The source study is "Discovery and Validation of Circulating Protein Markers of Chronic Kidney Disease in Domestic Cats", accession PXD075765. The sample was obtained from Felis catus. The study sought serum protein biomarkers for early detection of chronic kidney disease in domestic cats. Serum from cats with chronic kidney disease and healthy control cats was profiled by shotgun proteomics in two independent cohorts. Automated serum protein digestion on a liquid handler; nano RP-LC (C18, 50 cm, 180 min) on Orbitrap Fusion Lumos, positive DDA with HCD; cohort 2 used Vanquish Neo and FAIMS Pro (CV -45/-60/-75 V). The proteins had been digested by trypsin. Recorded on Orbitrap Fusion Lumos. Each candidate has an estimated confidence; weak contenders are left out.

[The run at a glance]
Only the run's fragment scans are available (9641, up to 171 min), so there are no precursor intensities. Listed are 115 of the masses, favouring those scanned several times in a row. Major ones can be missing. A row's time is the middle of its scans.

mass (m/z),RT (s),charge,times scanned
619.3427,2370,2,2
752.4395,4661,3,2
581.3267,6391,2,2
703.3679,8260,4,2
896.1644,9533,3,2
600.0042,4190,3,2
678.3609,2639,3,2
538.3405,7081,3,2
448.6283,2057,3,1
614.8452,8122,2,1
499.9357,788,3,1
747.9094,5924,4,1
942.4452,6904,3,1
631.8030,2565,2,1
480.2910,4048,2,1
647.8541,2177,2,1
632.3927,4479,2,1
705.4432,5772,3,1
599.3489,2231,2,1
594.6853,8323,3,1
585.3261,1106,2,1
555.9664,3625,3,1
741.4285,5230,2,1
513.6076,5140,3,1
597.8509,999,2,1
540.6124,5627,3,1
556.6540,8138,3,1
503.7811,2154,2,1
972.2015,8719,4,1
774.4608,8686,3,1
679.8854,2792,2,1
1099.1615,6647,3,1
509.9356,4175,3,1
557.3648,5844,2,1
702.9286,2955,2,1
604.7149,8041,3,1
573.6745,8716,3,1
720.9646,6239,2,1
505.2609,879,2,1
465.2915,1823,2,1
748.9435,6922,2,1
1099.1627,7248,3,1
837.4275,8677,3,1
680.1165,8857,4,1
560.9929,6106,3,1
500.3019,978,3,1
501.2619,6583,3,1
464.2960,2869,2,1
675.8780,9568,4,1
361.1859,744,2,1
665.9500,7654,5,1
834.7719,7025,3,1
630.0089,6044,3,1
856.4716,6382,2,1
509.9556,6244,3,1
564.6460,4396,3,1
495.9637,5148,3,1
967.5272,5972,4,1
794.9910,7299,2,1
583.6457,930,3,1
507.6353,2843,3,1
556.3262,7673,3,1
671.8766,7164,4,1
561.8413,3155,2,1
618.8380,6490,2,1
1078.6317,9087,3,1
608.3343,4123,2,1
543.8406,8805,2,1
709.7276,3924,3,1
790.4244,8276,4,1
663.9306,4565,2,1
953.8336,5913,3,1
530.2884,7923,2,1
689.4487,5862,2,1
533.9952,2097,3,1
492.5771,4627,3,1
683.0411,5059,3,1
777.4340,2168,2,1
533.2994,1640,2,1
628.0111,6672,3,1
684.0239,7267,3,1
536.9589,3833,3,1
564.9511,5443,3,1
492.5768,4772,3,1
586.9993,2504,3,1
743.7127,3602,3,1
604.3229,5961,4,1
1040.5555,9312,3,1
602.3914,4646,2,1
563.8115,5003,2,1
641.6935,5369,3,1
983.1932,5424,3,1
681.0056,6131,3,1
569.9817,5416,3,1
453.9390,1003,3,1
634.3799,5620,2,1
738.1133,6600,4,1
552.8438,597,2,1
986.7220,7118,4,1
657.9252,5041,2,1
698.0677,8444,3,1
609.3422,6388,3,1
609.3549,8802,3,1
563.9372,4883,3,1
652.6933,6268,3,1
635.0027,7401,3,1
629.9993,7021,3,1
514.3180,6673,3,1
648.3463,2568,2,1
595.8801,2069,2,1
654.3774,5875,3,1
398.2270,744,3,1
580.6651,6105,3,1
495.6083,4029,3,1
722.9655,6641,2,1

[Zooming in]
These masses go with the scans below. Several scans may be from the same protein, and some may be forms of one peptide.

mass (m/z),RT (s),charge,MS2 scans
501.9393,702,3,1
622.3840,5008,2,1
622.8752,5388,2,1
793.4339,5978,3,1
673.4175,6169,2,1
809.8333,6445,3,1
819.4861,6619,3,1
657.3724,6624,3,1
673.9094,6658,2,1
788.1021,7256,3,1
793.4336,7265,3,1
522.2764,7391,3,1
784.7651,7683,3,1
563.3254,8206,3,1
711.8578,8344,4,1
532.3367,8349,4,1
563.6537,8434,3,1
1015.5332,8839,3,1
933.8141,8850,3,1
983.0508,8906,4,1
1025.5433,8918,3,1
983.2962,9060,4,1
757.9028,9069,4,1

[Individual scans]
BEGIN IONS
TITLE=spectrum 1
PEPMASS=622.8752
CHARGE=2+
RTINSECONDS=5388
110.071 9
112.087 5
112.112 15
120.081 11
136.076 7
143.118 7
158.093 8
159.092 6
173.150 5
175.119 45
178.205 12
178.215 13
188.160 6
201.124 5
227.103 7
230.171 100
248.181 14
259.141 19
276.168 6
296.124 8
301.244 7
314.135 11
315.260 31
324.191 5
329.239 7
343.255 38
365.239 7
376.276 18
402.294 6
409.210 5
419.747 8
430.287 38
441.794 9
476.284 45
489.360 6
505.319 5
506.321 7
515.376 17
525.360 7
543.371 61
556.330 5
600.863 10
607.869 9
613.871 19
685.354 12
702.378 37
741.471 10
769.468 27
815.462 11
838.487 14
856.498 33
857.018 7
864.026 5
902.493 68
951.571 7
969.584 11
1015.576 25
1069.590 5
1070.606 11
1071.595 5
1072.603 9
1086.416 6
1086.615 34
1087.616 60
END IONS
Best hit: [+229.1629]-ISLPQ[+0.9840]SLTR
ID confidence: secure, 98%
Ions assigned: 230.171 cleaved tag; 902.493 y8; 543.371 b3; 476.284 y4; 175.119 y1; 430.287 b2; 343.255 b1; 702.378 y6; 856.498 b6; 315.260 a1; 769.468 b5; 613.871 prec-H2O²⁺; 259.141 y2-NH3; 515.376 a3; 838.487 b6-H2O; 685.354 y6-NH3; 314.135 int. PQ[+0.9840]S; 815.462 y7; 969.584 b7; 741.471 a5; 158.093 y1-NH3; 296.124 int. PQ[+0.9840]S-H2O; 525.360 b3-H2O; 227.103 int. PQ[+0.9840]; 951.571 b7-H2O; 276.168 y2; 402.294 a2; 112.087 imm. R-NH3; 201.124 int. SL

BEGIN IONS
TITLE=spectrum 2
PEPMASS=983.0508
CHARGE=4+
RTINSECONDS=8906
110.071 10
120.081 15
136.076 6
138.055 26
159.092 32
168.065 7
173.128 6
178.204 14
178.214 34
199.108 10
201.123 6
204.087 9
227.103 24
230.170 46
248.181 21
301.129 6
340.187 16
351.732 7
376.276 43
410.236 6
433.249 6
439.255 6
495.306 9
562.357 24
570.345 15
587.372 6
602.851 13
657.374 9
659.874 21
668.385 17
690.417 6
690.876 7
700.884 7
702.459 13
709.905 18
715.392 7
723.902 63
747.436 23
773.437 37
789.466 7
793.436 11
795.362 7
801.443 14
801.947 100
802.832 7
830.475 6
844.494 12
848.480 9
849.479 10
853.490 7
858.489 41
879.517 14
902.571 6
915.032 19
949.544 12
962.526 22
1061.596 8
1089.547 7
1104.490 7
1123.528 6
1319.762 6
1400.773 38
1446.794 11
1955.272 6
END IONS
Best hit: [+229.1629]-K[+229.1629]DSLSSQNQVGILSLSWNIPELVNTGQWK[+229.1629]
ID confidence: secure, 99%
Ions assigned: 801.947 b11²⁺; 723.902 b9²⁺; 230.170 cleaved tag; 376.276 y1; 858.489 b12²⁺; 1400.773 y10; 773.437 b10²⁺; 159.092 imm. W; 227.103 int. PE; 562.357 y2; 747.436 y4; 962.526 y6; 659.874 b8²⁺; 915.032 b13²⁺; 340.187 int. IPE; 702.459 b2; 602.851 b7²⁺; 949.544 b14-H2O²⁺; 793.436 b11-NH3²⁺; 1446.794 b9; 849.479 b12-H2O²⁺; 199.108 int. PE-CO; 495.306 b5²⁺; 848.480 y5; 1061.596 y7; 715.392 b9-NH3²⁺; 351.732 b2²⁺; 700.884 y10²⁺; 902.571 b4; 690.417 y3; 301.129 int. WN; 830.475 y5-H2O; 173.128 int. SL-CO; 439.255 int. PELV; 201.123 int. SL

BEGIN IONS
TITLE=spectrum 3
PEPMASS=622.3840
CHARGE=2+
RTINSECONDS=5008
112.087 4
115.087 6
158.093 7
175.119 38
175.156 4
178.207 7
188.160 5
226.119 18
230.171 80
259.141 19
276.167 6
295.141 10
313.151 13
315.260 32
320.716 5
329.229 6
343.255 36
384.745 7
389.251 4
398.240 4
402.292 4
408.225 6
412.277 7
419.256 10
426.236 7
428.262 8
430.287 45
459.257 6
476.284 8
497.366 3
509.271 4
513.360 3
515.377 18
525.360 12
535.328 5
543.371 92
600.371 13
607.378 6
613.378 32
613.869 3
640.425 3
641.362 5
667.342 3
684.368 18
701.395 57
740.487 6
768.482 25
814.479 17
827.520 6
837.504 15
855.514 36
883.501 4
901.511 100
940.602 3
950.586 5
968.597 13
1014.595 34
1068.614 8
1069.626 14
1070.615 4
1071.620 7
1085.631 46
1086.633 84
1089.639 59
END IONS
Against scan 1, the neutral mass is about 0.98 Da lighter. The peaks in common include scan 1's b1, b2, b3, y1, y2 and y4. Moved by the same mass: scan 1's b5 to 768.482, b6 to 855.514, b7 to 968.597, y6 to 701.395, y7 to 814.479.
Best hit: [+229.1629]-ISLPQSLTR
ID confidence: secure, 99%
Ions assigned: 901.511 y8; 543.371 b3; 230.171 cleaved tag; 701.395 y6; 430.287 b2; 175.119 y1; 855.514 b6; 343.255 b1; 315.260 a1; 613.378 prec-H2O²⁺; 768.482 b5; 259.141 y2-NH3; 684.368 y6-NH3; 226.119 int. PQ; 515.377 a3; 814.479 y7; 837.504 b6-H2O; 968.597 b7; 313.151 int. PQS; 525.360 b3-H2O; 295.141 int. PQS-H2O; 476.284 y4; 158.093 y1-NH3; 412.277 b2-H2O; 426.236 int. SLPQ; 459.257 y4-NH3; 740.487 a5; 276.167 y2; 827.520 a6; 950.586 b7-H2O; 883.501 y8-H2O; 112.087 imm. R-NH3; 389.251 y3; 402.292 a2; 613.869 prec-NH3²⁺; 940.602 a7; 640.425 b4

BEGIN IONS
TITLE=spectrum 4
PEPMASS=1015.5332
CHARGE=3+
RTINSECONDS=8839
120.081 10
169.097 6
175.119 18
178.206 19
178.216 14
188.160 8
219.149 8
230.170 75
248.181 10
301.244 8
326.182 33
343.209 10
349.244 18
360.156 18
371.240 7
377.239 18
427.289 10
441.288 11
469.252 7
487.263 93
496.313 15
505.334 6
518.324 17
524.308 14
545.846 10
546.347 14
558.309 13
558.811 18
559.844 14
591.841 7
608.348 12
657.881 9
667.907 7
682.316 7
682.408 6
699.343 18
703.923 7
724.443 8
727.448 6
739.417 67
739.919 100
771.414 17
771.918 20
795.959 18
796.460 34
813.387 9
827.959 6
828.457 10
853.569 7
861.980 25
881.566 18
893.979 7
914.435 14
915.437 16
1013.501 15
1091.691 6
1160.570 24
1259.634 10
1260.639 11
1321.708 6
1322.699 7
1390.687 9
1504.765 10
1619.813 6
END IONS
Best hit: [+229.1629]-FFK[+229.1629]PGM[+15.9949]PFDLMVFVTNPDGSPAR
ID confidence: secure, 99%
Ions assigned: 487.263 y5; 230.170 cleaved tag; 326.182 y3-NH3; 1160.570 y11; 771.918 b9²⁺ 13C; 881.566 b3; 175.119 y1; 349.244 a1; 360.156 int. PFD; 377.239 b1; 699.343 y7; 771.414 b9²⁺; 518.324 b5²⁺; 915.437 y9 13C; 1013.501 y10; 496.313 a2; 914.435 y9; 524.308 b2; 441.288 b3²⁺; 1260.639 y12 13C; 343.209 y3; 120.081 imm. F; 828.457 b10²⁺ 13C; 1259.634 y12; 813.387 y8; 1390.687 y13; 853.569 a3; 469.252 y5-H2O; 682.316 y7-NH3; 591.841 b6²⁺; 827.959 b10²⁺

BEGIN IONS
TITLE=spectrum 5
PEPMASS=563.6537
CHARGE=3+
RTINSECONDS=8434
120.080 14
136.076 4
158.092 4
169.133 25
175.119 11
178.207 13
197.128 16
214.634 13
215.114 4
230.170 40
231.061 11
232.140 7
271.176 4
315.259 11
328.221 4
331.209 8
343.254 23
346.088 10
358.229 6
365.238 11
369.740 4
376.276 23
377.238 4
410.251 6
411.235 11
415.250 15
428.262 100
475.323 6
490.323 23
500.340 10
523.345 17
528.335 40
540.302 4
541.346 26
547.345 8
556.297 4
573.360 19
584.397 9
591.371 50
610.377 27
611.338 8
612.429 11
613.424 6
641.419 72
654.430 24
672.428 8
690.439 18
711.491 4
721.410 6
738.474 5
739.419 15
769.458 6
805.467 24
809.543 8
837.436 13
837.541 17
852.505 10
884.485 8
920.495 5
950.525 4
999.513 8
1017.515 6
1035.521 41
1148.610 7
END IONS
Best hit: [+229.1629]-IFTVDN[+0.9840]DLLPVGR
ID confidence: secure, 99%
Ions assigned: 428.262 y4; 591.371 b3; 1035.521 b7; 230.170 cleaved tag; 541.346 y5; 169.133 int. PV-CO; 805.467 b5; 654.430 y6; 343.254 b1; 490.323 b2; 573.360 b3-H2O; 690.439 b4; 197.128 int. PV; 120.080 imm. F; 214.634 y4²⁺; 231.061 int. DN[+0.9840]; 411.235 y4-NH3; 175.119 y1; 315.259 a1; 346.088 int. DN[+0.9840]D; 672.428 b4-H2O; 884.485 y8; 999.513 y9; 331.209 y3; 232.140 y2; 1148.610 b8; 1017.515 b7-H2O; 410.251 y4-H2O; 769.458 y7; 920.495 b6; 158.092 y1-NH3; 215.114 y2-NH3; 271.176 y5²⁺

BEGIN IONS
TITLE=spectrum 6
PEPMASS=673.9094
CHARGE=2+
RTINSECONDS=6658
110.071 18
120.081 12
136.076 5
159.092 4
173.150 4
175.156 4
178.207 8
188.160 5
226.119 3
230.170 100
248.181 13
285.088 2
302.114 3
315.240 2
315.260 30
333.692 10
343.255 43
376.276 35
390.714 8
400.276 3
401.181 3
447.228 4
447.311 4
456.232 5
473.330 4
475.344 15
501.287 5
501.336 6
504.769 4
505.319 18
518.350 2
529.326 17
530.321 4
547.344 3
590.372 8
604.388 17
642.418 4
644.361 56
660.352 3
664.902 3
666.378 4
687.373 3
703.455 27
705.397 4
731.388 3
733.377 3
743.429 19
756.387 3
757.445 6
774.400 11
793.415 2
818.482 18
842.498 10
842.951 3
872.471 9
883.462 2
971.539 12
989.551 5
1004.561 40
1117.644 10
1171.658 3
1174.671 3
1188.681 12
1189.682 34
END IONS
Best hit: [+229.1629]-IWDVVEK[+229.1629]
ID confidence: probable, 85%
Other contenders: [+229.1629]-IWN[+0.9840]VVEK[+229.1629] (outside chance, 5%)
More than one peptide fits the precursor and some of the fragments.
Ions assigned for the leading candidate: 230.170 cleaved tag; 644.361 b3; 343.255 b1; 1004.561 y6; 376.276 y1; 315.260 a1; 703.455 y4; 743.429 b4; 818.482 y5; 505.319 y2; 604.388 y3; 971.539 b6; 842.498 b5; 501.336 a2; 159.092 imm. W; 401.181 int. WDV; 664.902 prec-H2O²⁺; 302.114 int. WD

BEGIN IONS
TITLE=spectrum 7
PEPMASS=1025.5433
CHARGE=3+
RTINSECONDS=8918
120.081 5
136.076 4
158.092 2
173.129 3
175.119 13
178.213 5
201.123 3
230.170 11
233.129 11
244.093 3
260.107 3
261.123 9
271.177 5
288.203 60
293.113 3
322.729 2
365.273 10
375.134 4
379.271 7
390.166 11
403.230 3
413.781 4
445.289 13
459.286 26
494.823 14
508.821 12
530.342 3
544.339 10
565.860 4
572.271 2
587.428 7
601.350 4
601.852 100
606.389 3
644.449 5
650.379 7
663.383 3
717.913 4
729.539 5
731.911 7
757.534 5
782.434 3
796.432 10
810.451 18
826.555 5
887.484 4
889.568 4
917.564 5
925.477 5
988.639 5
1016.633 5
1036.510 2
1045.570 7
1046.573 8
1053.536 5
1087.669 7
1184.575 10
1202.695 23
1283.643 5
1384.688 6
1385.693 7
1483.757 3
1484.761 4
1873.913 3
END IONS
Best hit: [+229.1629]-K[+229.1629]GIC[+57.0215]VADPYEVTVMQDFFIDLR
ID confidence: secure, 99%
Ions assigned: 601.852 b7²⁺; 288.203 y2; 459.286 b4²⁺; 1202.695 b7; 810.451 y6; 175.119 y1; 508.821 b5²⁺; 230.170 cleaved tag; 233.129 int. PY-CO; 390.166 int. PYE; 544.339 b6²⁺; 1184.575 y9; 796.432 b10²⁺; 261.123 int. PY; 731.911 b9²⁺; 587.428 b1; 1087.669 b6; 1385.693 b20-NH3²⁺; 379.271 b3²⁺; 650.379 b8²⁺; 1384.688 y11; 757.534 b3; 729.539 a3; 988.639 a5; 1053.536 y8; 925.477 y7; 917.564 b4; 1283.643 y10; 1016.633 b5; 644.449 b2; 120.081 imm. F; 271.177 y2-NH3; 375.134 int. MQD; 136.076 imm. Y; 889.568 a4; 1484.761 y12 13C; 887.484 b12-H2O²⁺; 201.123 int. VT; 260.107 int. C[+57.0215]V; 403.230 y3; 244.093 int. QD; 1483.757 y12; 293.113 int. YE; 663.383 y5; 173.129 int. VT-CO; 158.092 y1-NH3; 1036.510 y8-NH3; 322.729 b2²⁺

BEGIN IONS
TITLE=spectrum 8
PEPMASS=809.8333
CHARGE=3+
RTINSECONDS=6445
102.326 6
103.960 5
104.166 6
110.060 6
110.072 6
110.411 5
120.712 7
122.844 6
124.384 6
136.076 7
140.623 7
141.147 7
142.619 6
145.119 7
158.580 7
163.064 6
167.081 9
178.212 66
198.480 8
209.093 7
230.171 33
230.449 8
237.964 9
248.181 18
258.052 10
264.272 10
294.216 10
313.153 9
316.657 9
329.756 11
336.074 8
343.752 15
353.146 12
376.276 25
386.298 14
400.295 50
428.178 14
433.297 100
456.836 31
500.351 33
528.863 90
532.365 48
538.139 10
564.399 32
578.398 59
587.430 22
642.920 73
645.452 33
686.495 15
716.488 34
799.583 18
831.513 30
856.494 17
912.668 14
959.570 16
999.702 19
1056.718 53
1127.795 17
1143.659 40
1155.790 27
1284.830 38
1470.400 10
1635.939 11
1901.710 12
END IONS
Best hit: [+229.1629]-K[+229.1629]VLLSGVEPSGADALVGK[+229.1629]
ID confidence: secure, 99%
Ions assigned: 433.297 y2; 528.863 b6²⁺; 642.920 b8²⁺; 578.398 b7²⁺; 1056.718 b6; 400.295 b3²⁺; 532.365 y3; 1143.659 y10; 1284.830 b8; 716.488 y5; 230.171 cleaved tag; 500.351 b5²⁺; 645.452 y4; 456.836 b4²⁺; 831.513 y6; 1155.790 b7; 376.276 y1; 587.430 b1; 999.702 b5; 799.583 b3; 1127.795 a7; 959.570 y8; 686.495 b2; 343.752 b2²⁺; 428.178 int. PSGAD; 912.668 b4; 294.216 b1²⁺; 313.153 int. PSGA

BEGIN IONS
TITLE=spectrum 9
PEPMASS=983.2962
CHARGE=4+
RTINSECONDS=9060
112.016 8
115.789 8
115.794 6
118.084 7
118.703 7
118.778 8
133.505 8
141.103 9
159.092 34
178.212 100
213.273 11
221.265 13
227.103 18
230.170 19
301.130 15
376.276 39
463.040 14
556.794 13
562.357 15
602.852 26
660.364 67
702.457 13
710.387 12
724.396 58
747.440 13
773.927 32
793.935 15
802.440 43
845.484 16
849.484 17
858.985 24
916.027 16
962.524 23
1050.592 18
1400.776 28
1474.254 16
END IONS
Relative to scan 2, this peptide measures about 0.98 Da heavier. Shared peaks include scan 2's b2, b7²⁺, y1, y2, y4, y6 and y10. Moved by the same mass, divided by the ion's charge: scan 2's b8²⁺ to 660.364, b9²⁺ to 724.396, b10²⁺ to 773.927, b11²⁺ to 802.440, b12²⁺ to 858.985.
Best hit: [+229.1629]-K[+229.1629]DSLSSQN[+0.9840]QVGILSLSWNIPELVNTGQWK[+229.1629]
ID confidence: favoured, 80%
Ions assigned: 660.364 b8²⁺; 724.396 b9²⁺; 802.440 b11²⁺; 376.276 y1; 159.092 imm. W; 773.927 b10²⁺; 1400.776 y10; 602.852 b7²⁺; 858.985 b12²⁺; 962.524 y6; 230.170 cleaved tag; 227.103 int. PE; 1050.592 b16-NH3²⁺; 301.130 int. WN; 793.935 b11-NH3²⁺; 562.357 y2; 747.440 y4; 702.457 b2

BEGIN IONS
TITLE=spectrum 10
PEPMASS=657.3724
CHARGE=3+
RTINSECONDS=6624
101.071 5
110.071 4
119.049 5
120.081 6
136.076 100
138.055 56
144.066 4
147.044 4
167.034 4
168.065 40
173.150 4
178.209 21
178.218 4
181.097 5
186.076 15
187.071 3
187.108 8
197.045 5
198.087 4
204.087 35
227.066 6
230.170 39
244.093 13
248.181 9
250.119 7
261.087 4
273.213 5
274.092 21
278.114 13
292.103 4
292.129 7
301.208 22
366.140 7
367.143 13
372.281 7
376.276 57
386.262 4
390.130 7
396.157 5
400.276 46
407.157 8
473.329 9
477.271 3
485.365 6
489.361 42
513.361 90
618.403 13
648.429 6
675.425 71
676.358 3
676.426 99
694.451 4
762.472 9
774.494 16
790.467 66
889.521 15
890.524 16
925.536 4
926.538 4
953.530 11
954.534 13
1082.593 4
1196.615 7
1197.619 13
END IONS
Best hit: [+229.1629]-AVLYNYQDVGELK[+229.1629]
ID confidence: secure, 99%
Ions assigned: 136.076 imm. Y; 676.426 b4; 513.361 b3; 675.425 y4; 790.467 b5; 376.276 y1; 400.276 b2; 489.361 y2; 230.170 cleaved tag; 301.208 b1; 890.524 y6 13C; 774.494 y5; 889.521 y6; 618.403 y3; 278.114 int. YN; 244.093 int. QD; 953.530 b6; 762.472 a5; 407.157 int. YQD; 372.281 a2; 1196.615 b8; 250.119 int. YN-CO; 292.129 int. YQ; 485.365 a3; 648.429 a4; 273.213 a1; 101.071 imm. Q; 926.538 a6 13C; 925.536 a6; 187.071 int. GE

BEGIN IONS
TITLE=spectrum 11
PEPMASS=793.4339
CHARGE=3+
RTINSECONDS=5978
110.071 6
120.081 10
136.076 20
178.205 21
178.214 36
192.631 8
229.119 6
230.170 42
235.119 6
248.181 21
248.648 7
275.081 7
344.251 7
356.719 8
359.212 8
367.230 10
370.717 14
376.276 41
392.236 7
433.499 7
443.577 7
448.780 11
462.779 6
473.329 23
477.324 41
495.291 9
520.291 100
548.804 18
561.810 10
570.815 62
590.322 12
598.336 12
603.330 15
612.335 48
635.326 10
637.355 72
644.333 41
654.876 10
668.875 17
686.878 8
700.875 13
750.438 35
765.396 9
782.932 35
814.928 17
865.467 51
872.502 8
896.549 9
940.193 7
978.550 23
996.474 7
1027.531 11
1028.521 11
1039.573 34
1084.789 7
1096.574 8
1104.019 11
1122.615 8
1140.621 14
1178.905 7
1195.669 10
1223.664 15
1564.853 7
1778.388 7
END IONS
Best hit: [+229.1629]-RPQEALN[+0.9840]TM[+15.9949]ILDIC[+57.0215]TK[+229.1629]
ID confidence: secure, 99%
Ions assigned: 520.291 b7²⁺; 637.355 y3; 570.815 b8²⁺; 865.467 y5; 230.170 cleaved tag; 644.333 b9²⁺; 477.324 y2; 376.276 y1; 750.438 y4; 1039.573 b7; 978.550 y6; 814.928 b12²⁺; 1223.664 b9-CH4SO; 1140.621 b8; 370.717 b4²⁺; 700.875 b10²⁺; 561.810 b8-H2O²⁺; 635.326 b9-H2O²⁺; 1122.615 b8-H2O; 1564.853 b12-CH4SO; 229.119 int. LN[+0.9840]; 462.779 b6²⁺

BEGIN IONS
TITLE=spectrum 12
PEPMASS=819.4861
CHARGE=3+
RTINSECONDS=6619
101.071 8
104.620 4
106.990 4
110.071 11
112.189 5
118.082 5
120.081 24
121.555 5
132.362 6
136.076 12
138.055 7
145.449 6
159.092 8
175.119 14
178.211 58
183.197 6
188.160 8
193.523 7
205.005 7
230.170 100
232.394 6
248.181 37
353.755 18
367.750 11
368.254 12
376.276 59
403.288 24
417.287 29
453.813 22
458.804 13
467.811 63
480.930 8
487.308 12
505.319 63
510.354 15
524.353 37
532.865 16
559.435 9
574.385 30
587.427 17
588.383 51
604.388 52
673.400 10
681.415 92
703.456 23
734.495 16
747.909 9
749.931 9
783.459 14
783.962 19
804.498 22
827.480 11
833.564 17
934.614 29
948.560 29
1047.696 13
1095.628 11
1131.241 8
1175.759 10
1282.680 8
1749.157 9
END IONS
Best hit: [+229.1629]-K[+229.1629]FVTIQADFGSTVVEK[+229.1629]
ID confidence: secure, 99%
Ions assigned: 230.170 cleaved tag; 681.415 b8²⁺; 505.319 y2; 467.811 b4²⁺; 376.276 y1; 604.388 y3; 588.383 b6²⁺; 524.353 b5²⁺; 417.287 b3²⁺; 948.560 y7; 934.614 b4; 120.081 imm. F; 703.456 y4; 804.498 y5; 783.962 b10²⁺ 13C; 833.564 b3; 587.427 b1; 734.495 b2; 783.459 b10²⁺; 1047.696 b5; 458.804 b4-H2O²⁺; 487.308 y2-H2O; 1095.628 y8; 367.750 b2²⁺; 1175.759 b6; 559.435 a1; 101.071 imm. Q

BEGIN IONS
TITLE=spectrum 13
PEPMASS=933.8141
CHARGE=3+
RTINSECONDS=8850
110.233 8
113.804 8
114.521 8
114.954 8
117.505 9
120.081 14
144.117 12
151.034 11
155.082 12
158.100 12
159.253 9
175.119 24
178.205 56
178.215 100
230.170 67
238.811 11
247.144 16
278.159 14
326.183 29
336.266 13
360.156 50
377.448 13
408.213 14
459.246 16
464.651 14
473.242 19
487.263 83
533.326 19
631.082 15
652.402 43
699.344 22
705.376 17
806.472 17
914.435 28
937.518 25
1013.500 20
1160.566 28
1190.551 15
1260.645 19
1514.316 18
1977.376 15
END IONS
Compared with scan 4, the neutral mass is about 245.16 Da lighter. The peaks in common include scan 4's y1, y5, y7, y9, y10 and y11. Shifted by that mass, divided by the ion's charge: that scan's b10²⁺ to 705.376.
Best hit: FFK[+229.1629]PGMPFDLMVFVTNPDGSPAR
ID confidence: probable, 90%
Ions assigned: 487.263 y5; 230.170 cleaved tag; 360.156 int. PFD; 652.402 b3; 326.183 y3-NH3; 914.435 y9; 1160.566 y11; 937.518 b6; 175.119 y1; 699.344 y7; 1013.500 y10; 473.242 int. PFDL; 806.472 b5; 705.376 b10²⁺; 120.081 imm. F

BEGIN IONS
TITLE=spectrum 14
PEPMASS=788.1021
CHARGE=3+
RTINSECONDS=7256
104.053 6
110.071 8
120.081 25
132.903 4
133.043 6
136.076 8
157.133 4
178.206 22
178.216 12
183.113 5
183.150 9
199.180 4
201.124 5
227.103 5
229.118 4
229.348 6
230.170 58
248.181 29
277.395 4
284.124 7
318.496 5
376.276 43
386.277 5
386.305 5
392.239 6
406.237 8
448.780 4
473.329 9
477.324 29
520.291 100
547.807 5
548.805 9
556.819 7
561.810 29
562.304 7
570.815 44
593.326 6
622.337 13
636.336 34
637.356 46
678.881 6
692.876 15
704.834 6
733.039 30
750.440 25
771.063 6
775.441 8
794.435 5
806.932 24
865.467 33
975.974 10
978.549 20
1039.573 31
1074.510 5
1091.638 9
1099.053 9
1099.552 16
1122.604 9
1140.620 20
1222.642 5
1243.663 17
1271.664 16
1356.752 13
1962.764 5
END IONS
Compared with scan 11, this peptide measures about 16.00 Da lighter. The peaks in common include that scan's b8, b8²⁺, y1, y2, y3, y4, y5 and y6. Moved by the same mass, divided by the ion's charge: scan 11's b9²⁺ to 636.336, b10²⁺ to 692.876, b12²⁺ to 806.932.
Best hit: [+229.1629]-RPQEALN[+0.9840]TMILDIC[+57.0215]TK[+229.1629]
ID confidence: secure, 98%
Ions assigned: 520.291 b7²⁺; 230.170 cleaved tag; 637.356 y3; 570.815 b8²⁺; 376.276 y1; 636.336 b9²⁺; 865.467 y5; 1039.573 b7; 477.324 y2; 561.810 b8-H2O²⁺; 750.440 y4; 806.932 b12²⁺; 978.549 y6; 1140.620 b8; 1243.663 a9; 1271.664 b9; 692.876 b10²⁺; 1091.638 y7; 1122.604 b8-H2O; 406.237 b5²⁺; 562.304 b8-NH3²⁺; 133.043 imm. C(cam); 104.053 imm. M; 794.435 b5-NH3; 201.124 int. LN[+0.9840]-CO; 229.118 int. LN[+0.9840]

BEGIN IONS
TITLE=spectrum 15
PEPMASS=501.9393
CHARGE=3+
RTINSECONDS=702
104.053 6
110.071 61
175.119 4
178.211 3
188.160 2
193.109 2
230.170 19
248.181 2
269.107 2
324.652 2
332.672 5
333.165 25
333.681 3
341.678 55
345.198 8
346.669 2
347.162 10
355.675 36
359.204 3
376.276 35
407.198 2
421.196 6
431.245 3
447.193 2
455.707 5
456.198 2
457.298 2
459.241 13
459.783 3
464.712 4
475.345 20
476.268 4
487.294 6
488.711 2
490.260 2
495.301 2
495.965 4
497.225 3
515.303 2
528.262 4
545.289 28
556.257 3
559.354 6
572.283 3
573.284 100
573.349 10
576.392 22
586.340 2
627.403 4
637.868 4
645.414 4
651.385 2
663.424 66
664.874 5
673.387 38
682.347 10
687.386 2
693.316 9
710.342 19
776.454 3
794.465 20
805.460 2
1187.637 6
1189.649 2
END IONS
Best hit: [+229.1629]-DNNHMSTVK[+229.1629]
ID confidence: secure, 99%
Ions assigned: 573.284 b3; 663.424 y4; 110.071 imm. H; 355.675 b4²⁺; 376.276 y1; 545.289 a3; 576.392 y3; 475.345 y2; 794.465 y5; 230.170 cleaved tag; 710.342 b4; 459.241 b2; 682.347 a4; 347.162 b4-NH3²⁺; 693.316 b4-NH3; 345.198 b1; 104.053 imm. M; 421.196 b5²⁺; 455.707 b6-H2O²⁺; 645.414 y4-H2O; 464.712 b6²⁺; 776.454 y5-H2O; 431.245 a2; 556.257 b3-NH3; 456.198 b6-NH3²⁺; 269.107 int. HM; 346.669 b4-H2O²⁺

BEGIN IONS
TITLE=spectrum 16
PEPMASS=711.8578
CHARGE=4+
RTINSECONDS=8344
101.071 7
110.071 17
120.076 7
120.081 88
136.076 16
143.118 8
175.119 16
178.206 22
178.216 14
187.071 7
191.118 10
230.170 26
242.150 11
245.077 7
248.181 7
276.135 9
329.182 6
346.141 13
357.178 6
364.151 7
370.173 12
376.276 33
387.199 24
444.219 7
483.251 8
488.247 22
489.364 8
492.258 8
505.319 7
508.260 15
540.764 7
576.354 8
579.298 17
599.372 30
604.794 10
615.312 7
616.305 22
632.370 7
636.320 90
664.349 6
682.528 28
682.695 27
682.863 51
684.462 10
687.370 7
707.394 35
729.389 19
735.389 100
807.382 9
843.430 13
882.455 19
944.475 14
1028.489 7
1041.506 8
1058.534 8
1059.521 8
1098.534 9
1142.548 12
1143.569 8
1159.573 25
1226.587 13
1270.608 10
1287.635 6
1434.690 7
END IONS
Best hit: [+229.1629]-DYAGVFTDAGLAFQTNTNLQTPDR
ID confidence: secure, 99%
Ions assigned: 735.389 b5; 636.320 b4; 120.081 imm. F; 707.394 a5; 230.170 cleaved tag; 1159.573 y10; 387.199 y3; 616.305 y5; 488.247 y4; 729.389 y6; 882.455 b6; 579.298 b3; 136.076 imm. Y; 175.119 y1; 508.260 b2; 944.475 y8; 1226.587 b10; 843.430 y7; 346.141 int. FTD-H2O; 1142.548 y10-NH3; 370.173 y3-NH3; 242.150 int. LQ; 1270.608 y11-NH3; 276.135 int. FQ; 1098.534 b8; 1058.534 y9; 1041.506 y9-NH3; 1434.690 y12; 364.151 int. FTD; 187.071 int. DA; 101.071 imm. Q; 357.178 int. DAGL; 1287.635 y11; 329.182 int. TNL

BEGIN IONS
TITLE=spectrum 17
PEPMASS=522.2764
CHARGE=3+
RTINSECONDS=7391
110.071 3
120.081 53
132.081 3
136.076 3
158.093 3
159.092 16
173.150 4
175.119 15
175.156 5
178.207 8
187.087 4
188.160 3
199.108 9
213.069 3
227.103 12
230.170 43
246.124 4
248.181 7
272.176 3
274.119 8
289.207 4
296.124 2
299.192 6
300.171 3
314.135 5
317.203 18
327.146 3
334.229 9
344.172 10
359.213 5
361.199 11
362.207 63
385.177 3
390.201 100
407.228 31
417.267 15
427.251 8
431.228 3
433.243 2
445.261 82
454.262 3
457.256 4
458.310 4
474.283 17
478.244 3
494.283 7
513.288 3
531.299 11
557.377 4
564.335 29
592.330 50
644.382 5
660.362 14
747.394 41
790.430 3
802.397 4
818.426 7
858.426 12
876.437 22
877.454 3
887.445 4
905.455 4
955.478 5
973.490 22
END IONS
Best hit: [+229.1629]-SQFPESWLWR
ID confidence: secure, 99%
Ions assigned: 445.261 b2; 120.081 imm. F; 592.330 b3; 230.170 cleaved tag; 747.394 y5; 564.335 a3; 876.437 y6; 973.490 y7; 317.203 b1; 474.283 y3; 159.092 imm. W; 417.267 a2; 175.119 y1; 660.362 y4; 858.426 y6-H2O; 227.103 int. PE; 361.199 y2; 344.172 y2-NH3; 199.108 int. PE-CO; 427.251 b2-H2O; 274.119 int. SW; 818.426 b5; 314.135 int. PES; 955.478 y7-H2O; 905.455 b6; 457.256 y3-NH3; 246.124 int. SW-CO; 289.207 a1; 887.445 b6-H2O; 790.430 a5; 478.244 y7-H2O²⁺; 300.171 int. WL; 272.176 int. WL-CO; 158.093 y1-NH3; 296.124 int. PES-H2O

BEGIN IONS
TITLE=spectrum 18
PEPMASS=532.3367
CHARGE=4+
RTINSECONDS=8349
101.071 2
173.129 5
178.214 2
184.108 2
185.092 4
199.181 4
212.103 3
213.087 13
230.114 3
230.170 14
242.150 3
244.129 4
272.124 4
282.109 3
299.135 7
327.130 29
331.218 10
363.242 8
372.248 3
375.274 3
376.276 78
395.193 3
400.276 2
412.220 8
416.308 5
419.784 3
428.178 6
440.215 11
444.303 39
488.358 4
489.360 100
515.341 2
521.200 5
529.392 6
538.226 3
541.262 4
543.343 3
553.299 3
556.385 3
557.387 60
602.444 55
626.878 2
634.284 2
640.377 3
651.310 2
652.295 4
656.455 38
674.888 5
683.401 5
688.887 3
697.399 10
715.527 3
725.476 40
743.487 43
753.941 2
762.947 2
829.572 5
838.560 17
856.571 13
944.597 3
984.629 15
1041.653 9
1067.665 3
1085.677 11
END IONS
Best hit: [+229.1629]-TIIVSIQTPDNILIK[+229.1629]
ID confidence: secure, 99%
Ions assigned: 489.360 y2; 376.276 y1; 557.387 b3; 602.444 y3; 743.487 b5; 725.476 b5-H2O; 444.303 b2; 656.455 b4; 327.130 int. PDN; 838.560 b6-H2O; 984.629 b7; 230.170 cleaved tag; 856.571 b6; 213.087 int. PD; 1085.677 b8; 440.215 int. PDNI; 331.218 b1; 1041.653 y7; 428.178 int. TPDN; 529.392 a3; 829.572 y5; 416.308 a2; 185.092 int. PD-CO; 212.103 int. QT-H2O; 230.114 int. QT; 715.527 y4; 242.150 int. IQ; 944.597 y6; 553.299 int. PDNIL; 1067.665 b8-H2O; 101.071 imm. Q; 626.878 y9-H2O²⁺

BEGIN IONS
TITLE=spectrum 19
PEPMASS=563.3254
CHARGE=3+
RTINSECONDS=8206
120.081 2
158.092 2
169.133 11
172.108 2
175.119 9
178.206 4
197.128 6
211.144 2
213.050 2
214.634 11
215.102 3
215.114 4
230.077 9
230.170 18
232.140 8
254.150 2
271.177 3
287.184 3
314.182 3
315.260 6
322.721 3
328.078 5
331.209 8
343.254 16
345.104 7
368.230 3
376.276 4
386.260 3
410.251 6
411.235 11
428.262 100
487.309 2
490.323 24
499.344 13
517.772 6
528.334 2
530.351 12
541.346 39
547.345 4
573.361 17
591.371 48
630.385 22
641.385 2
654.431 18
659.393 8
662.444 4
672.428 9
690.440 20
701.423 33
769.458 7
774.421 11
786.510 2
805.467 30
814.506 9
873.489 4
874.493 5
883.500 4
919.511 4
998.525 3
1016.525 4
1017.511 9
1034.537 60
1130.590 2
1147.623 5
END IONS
Against scan 5, this peptide measures about 0.98 Da lighter. The peaks in common include that scan's y2, y3, y4, y4²⁺, y5, y5²⁺, y6 and y7. Shifted by that mass: scan 5's b6 to 919.511, b7 to 1034.537, b8 to 1147.623, y8 to 883.500, y9 to 998.525.
Best hit: [+229.1629]-IFTVDNDLLPVGR
ID confidence: secure, 99%
Ions assigned: 428.262 y4; 1034.537 b7; 591.371 b3; 541.346 y5; 805.467 b5; 490.323 b2; 690.440 b4; 654.431 y6; 230.170 cleaved tag; 573.361 b3-H2O; 343.254 b1; 169.133 int. PV-CO; 214.634 y4²⁺; 411.235 y4-NH3; 230.077 int. DN; 175.119 y1; 1017.511 b7-NH3; 672.428 b4-H2O; 331.209 y3; 232.140 y2; 345.104 int. DND; 769.458 y7; 410.251 y4-H2O; 315.260 a1; 197.128 int. PV; 1147.623 b8; 919.511 b6; 1016.525 b7-H2O; 662.444 a4; 883.500 y8; 215.114 y2-NH3; 271.177 y5²⁺; 314.182 y3-NH3; 998.525 y9; 215.102 int. VD; 1130.590 b8-NH3; 211.144 int. LP; 254.150 int. PVG; 158.092 y1-NH3; 120.081 imm. F

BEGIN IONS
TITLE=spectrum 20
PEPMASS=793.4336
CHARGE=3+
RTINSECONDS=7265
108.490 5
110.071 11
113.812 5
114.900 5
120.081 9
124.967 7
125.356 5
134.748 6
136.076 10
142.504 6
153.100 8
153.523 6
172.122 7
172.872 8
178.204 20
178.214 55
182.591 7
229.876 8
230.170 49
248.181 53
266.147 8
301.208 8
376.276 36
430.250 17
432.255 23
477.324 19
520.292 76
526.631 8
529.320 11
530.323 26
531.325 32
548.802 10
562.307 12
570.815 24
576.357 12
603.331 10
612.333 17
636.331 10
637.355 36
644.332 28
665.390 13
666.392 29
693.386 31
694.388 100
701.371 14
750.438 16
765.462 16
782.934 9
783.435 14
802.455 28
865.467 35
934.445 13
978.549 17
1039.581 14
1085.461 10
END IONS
The same precursor as scan 11, but 21 min later. The peaks in common include scan 11's b8²⁺, b9²⁺, y1, y2, y3, y4, y5 and y6.
Best hit: [+229.1629]-RPQEALN[+0.9840]TM[+15.9949]ILDIC[+57.0215]TK[+229.1629]
ID confidence: favoured, 80%
Other contenders: [+229.1629]-RPQ[+0.9840]EALNTM[+15.9949]ILDIC[+57.0215]TK[+229.1629] (outside chance, 15%)
The doubt is over which residue is modified.
Ions assigned for the leading candidate: 520.292 b7²⁺; 230.170 cleaved tag; 376.276 y1; 637.355 y3; 865.467 y5; 644.332 b9²⁺; 570.815 b8²⁺; 477.324 y2; 978.549 y6; 750.438 y4; 1039.581 b7; 562.307 b8-NH3²⁺

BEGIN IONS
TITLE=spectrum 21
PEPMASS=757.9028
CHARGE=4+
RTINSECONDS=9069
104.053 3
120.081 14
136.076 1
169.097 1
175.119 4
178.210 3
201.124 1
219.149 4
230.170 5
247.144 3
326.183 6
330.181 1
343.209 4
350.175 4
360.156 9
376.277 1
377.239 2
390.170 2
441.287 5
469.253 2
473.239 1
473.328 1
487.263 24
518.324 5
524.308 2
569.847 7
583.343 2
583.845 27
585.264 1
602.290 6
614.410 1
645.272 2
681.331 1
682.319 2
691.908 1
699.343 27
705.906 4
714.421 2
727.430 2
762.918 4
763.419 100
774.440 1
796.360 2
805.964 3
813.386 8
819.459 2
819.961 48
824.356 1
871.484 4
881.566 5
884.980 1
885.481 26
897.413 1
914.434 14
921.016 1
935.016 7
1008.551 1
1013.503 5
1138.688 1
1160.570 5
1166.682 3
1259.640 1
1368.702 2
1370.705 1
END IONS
Relative to scan 13, this peptide measures about 229.16 Da heavier. Shared peaks include scan 13's y1, y5, y7, y9, y10 and y11. Shifted by that mass, divided by the ion's charge: that scan's b3 to 881.566, b6 to 1166.682, b10²⁺ to 819.961.
Best hit: [+229.1629]-FFK[+229.1629]PGMPFDLMVFVTNPDGSPAR
ID confidence: secure, 99%
Ions assigned: 763.419 b9²⁺; 819.961 b10²⁺; 583.845 b6²⁺; 699.343 y7; 885.481 b11²⁺; 487.263 y5; 120.081 imm. F; 914.434 y9; 360.156 int. PFD; 813.386 y8; 935.016 b12²⁺; 326.183 y3-NH3; 602.290 y6; 230.170 cleaved tag; 518.324 b5²⁺; 1160.570 y11; 441.287 b3²⁺; 1013.503 y10; 881.566 b3; 343.209 y3; 705.906 b8²⁺; 219.149 int. VF-CO; 175.119 y1; 350.175 y7²⁺; 1166.682 b6; 104.053 imm. M; 247.144 int. VF; 645.272 int. PGMPFD; 682.319 y7-NH3; 377.239 b1; 469.253 y5-H2O; 524.308 b2; 796.360 y8-NH3; 1259.640 y12; 681.331 y7-H2O; 585.264 y6-NH3; 897.413 y9-NH3; 1008.551 b13²⁺; 201.124 int. VT; 1138.688 a6; 169.097 int. PA; 473.239 int. PFDL

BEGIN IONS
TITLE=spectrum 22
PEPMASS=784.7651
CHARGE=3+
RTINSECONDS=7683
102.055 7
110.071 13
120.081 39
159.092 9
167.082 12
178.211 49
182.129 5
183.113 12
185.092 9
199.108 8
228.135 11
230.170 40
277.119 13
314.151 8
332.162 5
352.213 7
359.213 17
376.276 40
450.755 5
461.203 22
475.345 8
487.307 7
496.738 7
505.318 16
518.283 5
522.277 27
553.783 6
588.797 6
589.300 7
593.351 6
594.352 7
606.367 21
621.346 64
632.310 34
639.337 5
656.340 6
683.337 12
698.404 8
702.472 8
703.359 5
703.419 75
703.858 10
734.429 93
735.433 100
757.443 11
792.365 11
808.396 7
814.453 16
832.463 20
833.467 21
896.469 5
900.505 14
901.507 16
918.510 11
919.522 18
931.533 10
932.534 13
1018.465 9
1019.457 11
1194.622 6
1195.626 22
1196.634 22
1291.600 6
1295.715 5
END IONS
Best hit: [+229.1629]-EYVLPSFEVQVEPTEK[+229.1629]
ID confidence: secure, 99%
Ions assigned: 734.429 b4; 703.419 y4; 621.346 b3; 230.170 cleaved tag; 376.276 y1; 120.081 imm. F; 522.277 b2; 461.203 int. PSFE; 606.367 y3; 833.467 y5 13C; 832.463 y5; 359.213 b1; 505.318 y2; 814.453 y5-H2O; 900.505 b6-H2O; 277.119 int. FE; 167.082 int. PS-H2O; 918.510 b6; 228.135 int. VQ; 931.533 y6; 185.092 int. PS; 199.108 int. PT; 314.151 int. PSF-H2O; 487.307 y2-H2O; 102.055 imm. E; 352.213 y4²⁺; 593.351 a3; 1194.622 b8; 332.162 int. PSF

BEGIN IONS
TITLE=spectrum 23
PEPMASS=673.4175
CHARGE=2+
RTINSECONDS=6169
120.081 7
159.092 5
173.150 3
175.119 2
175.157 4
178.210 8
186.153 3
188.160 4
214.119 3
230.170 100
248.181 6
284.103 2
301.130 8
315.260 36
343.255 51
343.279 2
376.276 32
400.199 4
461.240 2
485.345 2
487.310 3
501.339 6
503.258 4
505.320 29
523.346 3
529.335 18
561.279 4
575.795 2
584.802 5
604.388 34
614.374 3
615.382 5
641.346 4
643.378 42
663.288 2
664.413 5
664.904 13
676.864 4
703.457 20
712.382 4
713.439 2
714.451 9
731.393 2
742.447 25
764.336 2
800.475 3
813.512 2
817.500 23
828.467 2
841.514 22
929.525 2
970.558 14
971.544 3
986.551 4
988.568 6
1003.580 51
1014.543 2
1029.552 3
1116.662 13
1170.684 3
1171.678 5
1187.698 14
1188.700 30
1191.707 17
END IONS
Best hit: [+229.1629]-IWNVVEK[+229.1629]
ID confidence: secure, 99%
Ions assigned: 230.170 cleaved tag; 1003.580 y6; 343.255 b1; 643.378 b3; 315.260 a1; 604.388 y3; 376.276 y1; 505.320 y2; 742.447 b4; 817.500 y5; 841.514 b5; 703.457 y4; 529.335 b2; 970.558 b6; 664.904 prec-NH3²⁺; 714.451 a4; 301.130 int. WN; 501.339 a2; 615.382 a3; 159.092 imm. W; 664.413 prec-H2O²⁺; 400.199 int. WNV; 986.551 y6-NH3; 487.310 y2-H2O; 800.475 y5-NH3; 214.119 int. NV

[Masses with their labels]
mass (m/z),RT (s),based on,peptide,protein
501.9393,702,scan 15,[+229.1629]-DNNHMSTVK[+229.1629],Complement C3 (A0ABI8ASK7)
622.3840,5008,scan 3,[+229.1629]-ISLPQSLTR,Complement C3 (A0ABI8ASK7)
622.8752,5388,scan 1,[+229.1629]-ISLPQ[+0.9840]SLTR,Complement C3 (A0ABI8ASK7)
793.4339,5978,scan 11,[+229.1629]-RPQEALN[+0.9840]TM[+15.9949]ILDIC[+57.0215]TK[+229.1629],a variant or close relative of Complement C3 (A0ABI8ASK7)
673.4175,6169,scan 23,[+229.1629]-IWNVVEK[+229.1629],Complement C3 (A0ABI8ASK7)
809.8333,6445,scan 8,[+229.1629]-K[+229.1629]VLLSGVEPSGADALVGK[+229.1629],Complement C3 (A0ABI8ASK7)
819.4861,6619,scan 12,[+229.1629]-K[+229.1629]FVTIQADFGSTVVEK[+229.1629],Complement C3 (A0ABI8ASK7)
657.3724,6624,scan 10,[+229.1629]-AVLYNYQDVGELK[+229.1629],Complement C3 (A0ABI8ASK7)
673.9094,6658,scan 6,[+229.1629]-IWDVVEK[+229.1629],-
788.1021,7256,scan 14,[+229.1629]-RPQEALN[+0.9840]TMILDIC[+57.0215]TK[+229.1629],a variant or close relative of Complement C3 (A0ABI8ASK7)
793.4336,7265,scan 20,[+229.1629]-RPQEALN[+0.9840]TM[+15.9949]ILDIC[+57.0215]TK[+229.1629] (site uncertain),a variant or close relative of Complement C3 (A0ABI8ASK7)
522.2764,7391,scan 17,[+229.1629]-SQFPESWLWR,Complement C3 (A0ABI8ASK7)
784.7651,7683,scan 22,[+229.1629]-EYVLPSFEVQVEPTEK[+229.1629],Complement C3 (A0ABI8ASK7)
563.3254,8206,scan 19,[+229.1629]-IFTVDNDLLPVGR,Complement C3 (A0ABI8ASK7)
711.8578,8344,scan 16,[+229.1629]-DYAGVFTDAGLAFQTNTNLQTPDR,Complement C3 (A0ABI8ASK7)
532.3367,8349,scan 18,[+229.1629]-TIIVSIQTPDNILIK[+229.1629],Complement C3 (A0ABI8ASK7)
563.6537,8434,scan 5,[+229.1629]-IFTVDN[+0.9840]DLLPVGR,Complement C3 (A0ABI8ASK7)
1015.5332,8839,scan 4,[+229.1629]-FFK[+229.1629]PGM[+15.9949]PFDLMVFVTNPDGSPAR,Complement C3 (A0ABI8ASK7)
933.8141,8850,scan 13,FFK[+229.1629]PGMPFDLMVFVTNPDGSPAR,Complement C3 (A0ABI8ASK7)
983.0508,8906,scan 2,[+229.1629]-K[+229.1629]DSLSSQNQVGILSLSWNIPELVNTGQWK[+229.1629],Complement C3 (A0ABI8ASK7)
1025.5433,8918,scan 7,[+229.1629]-K[+229.1629]GIC[+57.0215]VADPYEVTVMQDFFIDLR,Complement C3 (A0ABI8ASK7)
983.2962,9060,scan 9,[+229.1629]-K[+229.1629]DSLSSQN[+0.9840]QVGILSLSWNIPELVNTGQWK[+229.1629] (uncertain),"Complement C3 (A0ABI8ASK7), if the peptide is right"
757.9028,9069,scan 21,[+229.1629]-FFK[+229.1629]PGMPFDLMVFVTNPDGSPAR,Complement C3 (A0ABI8ASK7)

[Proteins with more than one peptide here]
- Scans 1, 2, 3, 4, 5, 7, 8, 10, 11, 12, 13, 14, 15, 16, 17, 18, 19, 20, 21, 22 and 23: 15 peptides of Complement C3 (C3, A0ABI8ASK7) or of its close relatives. Scan 9 may belong here too.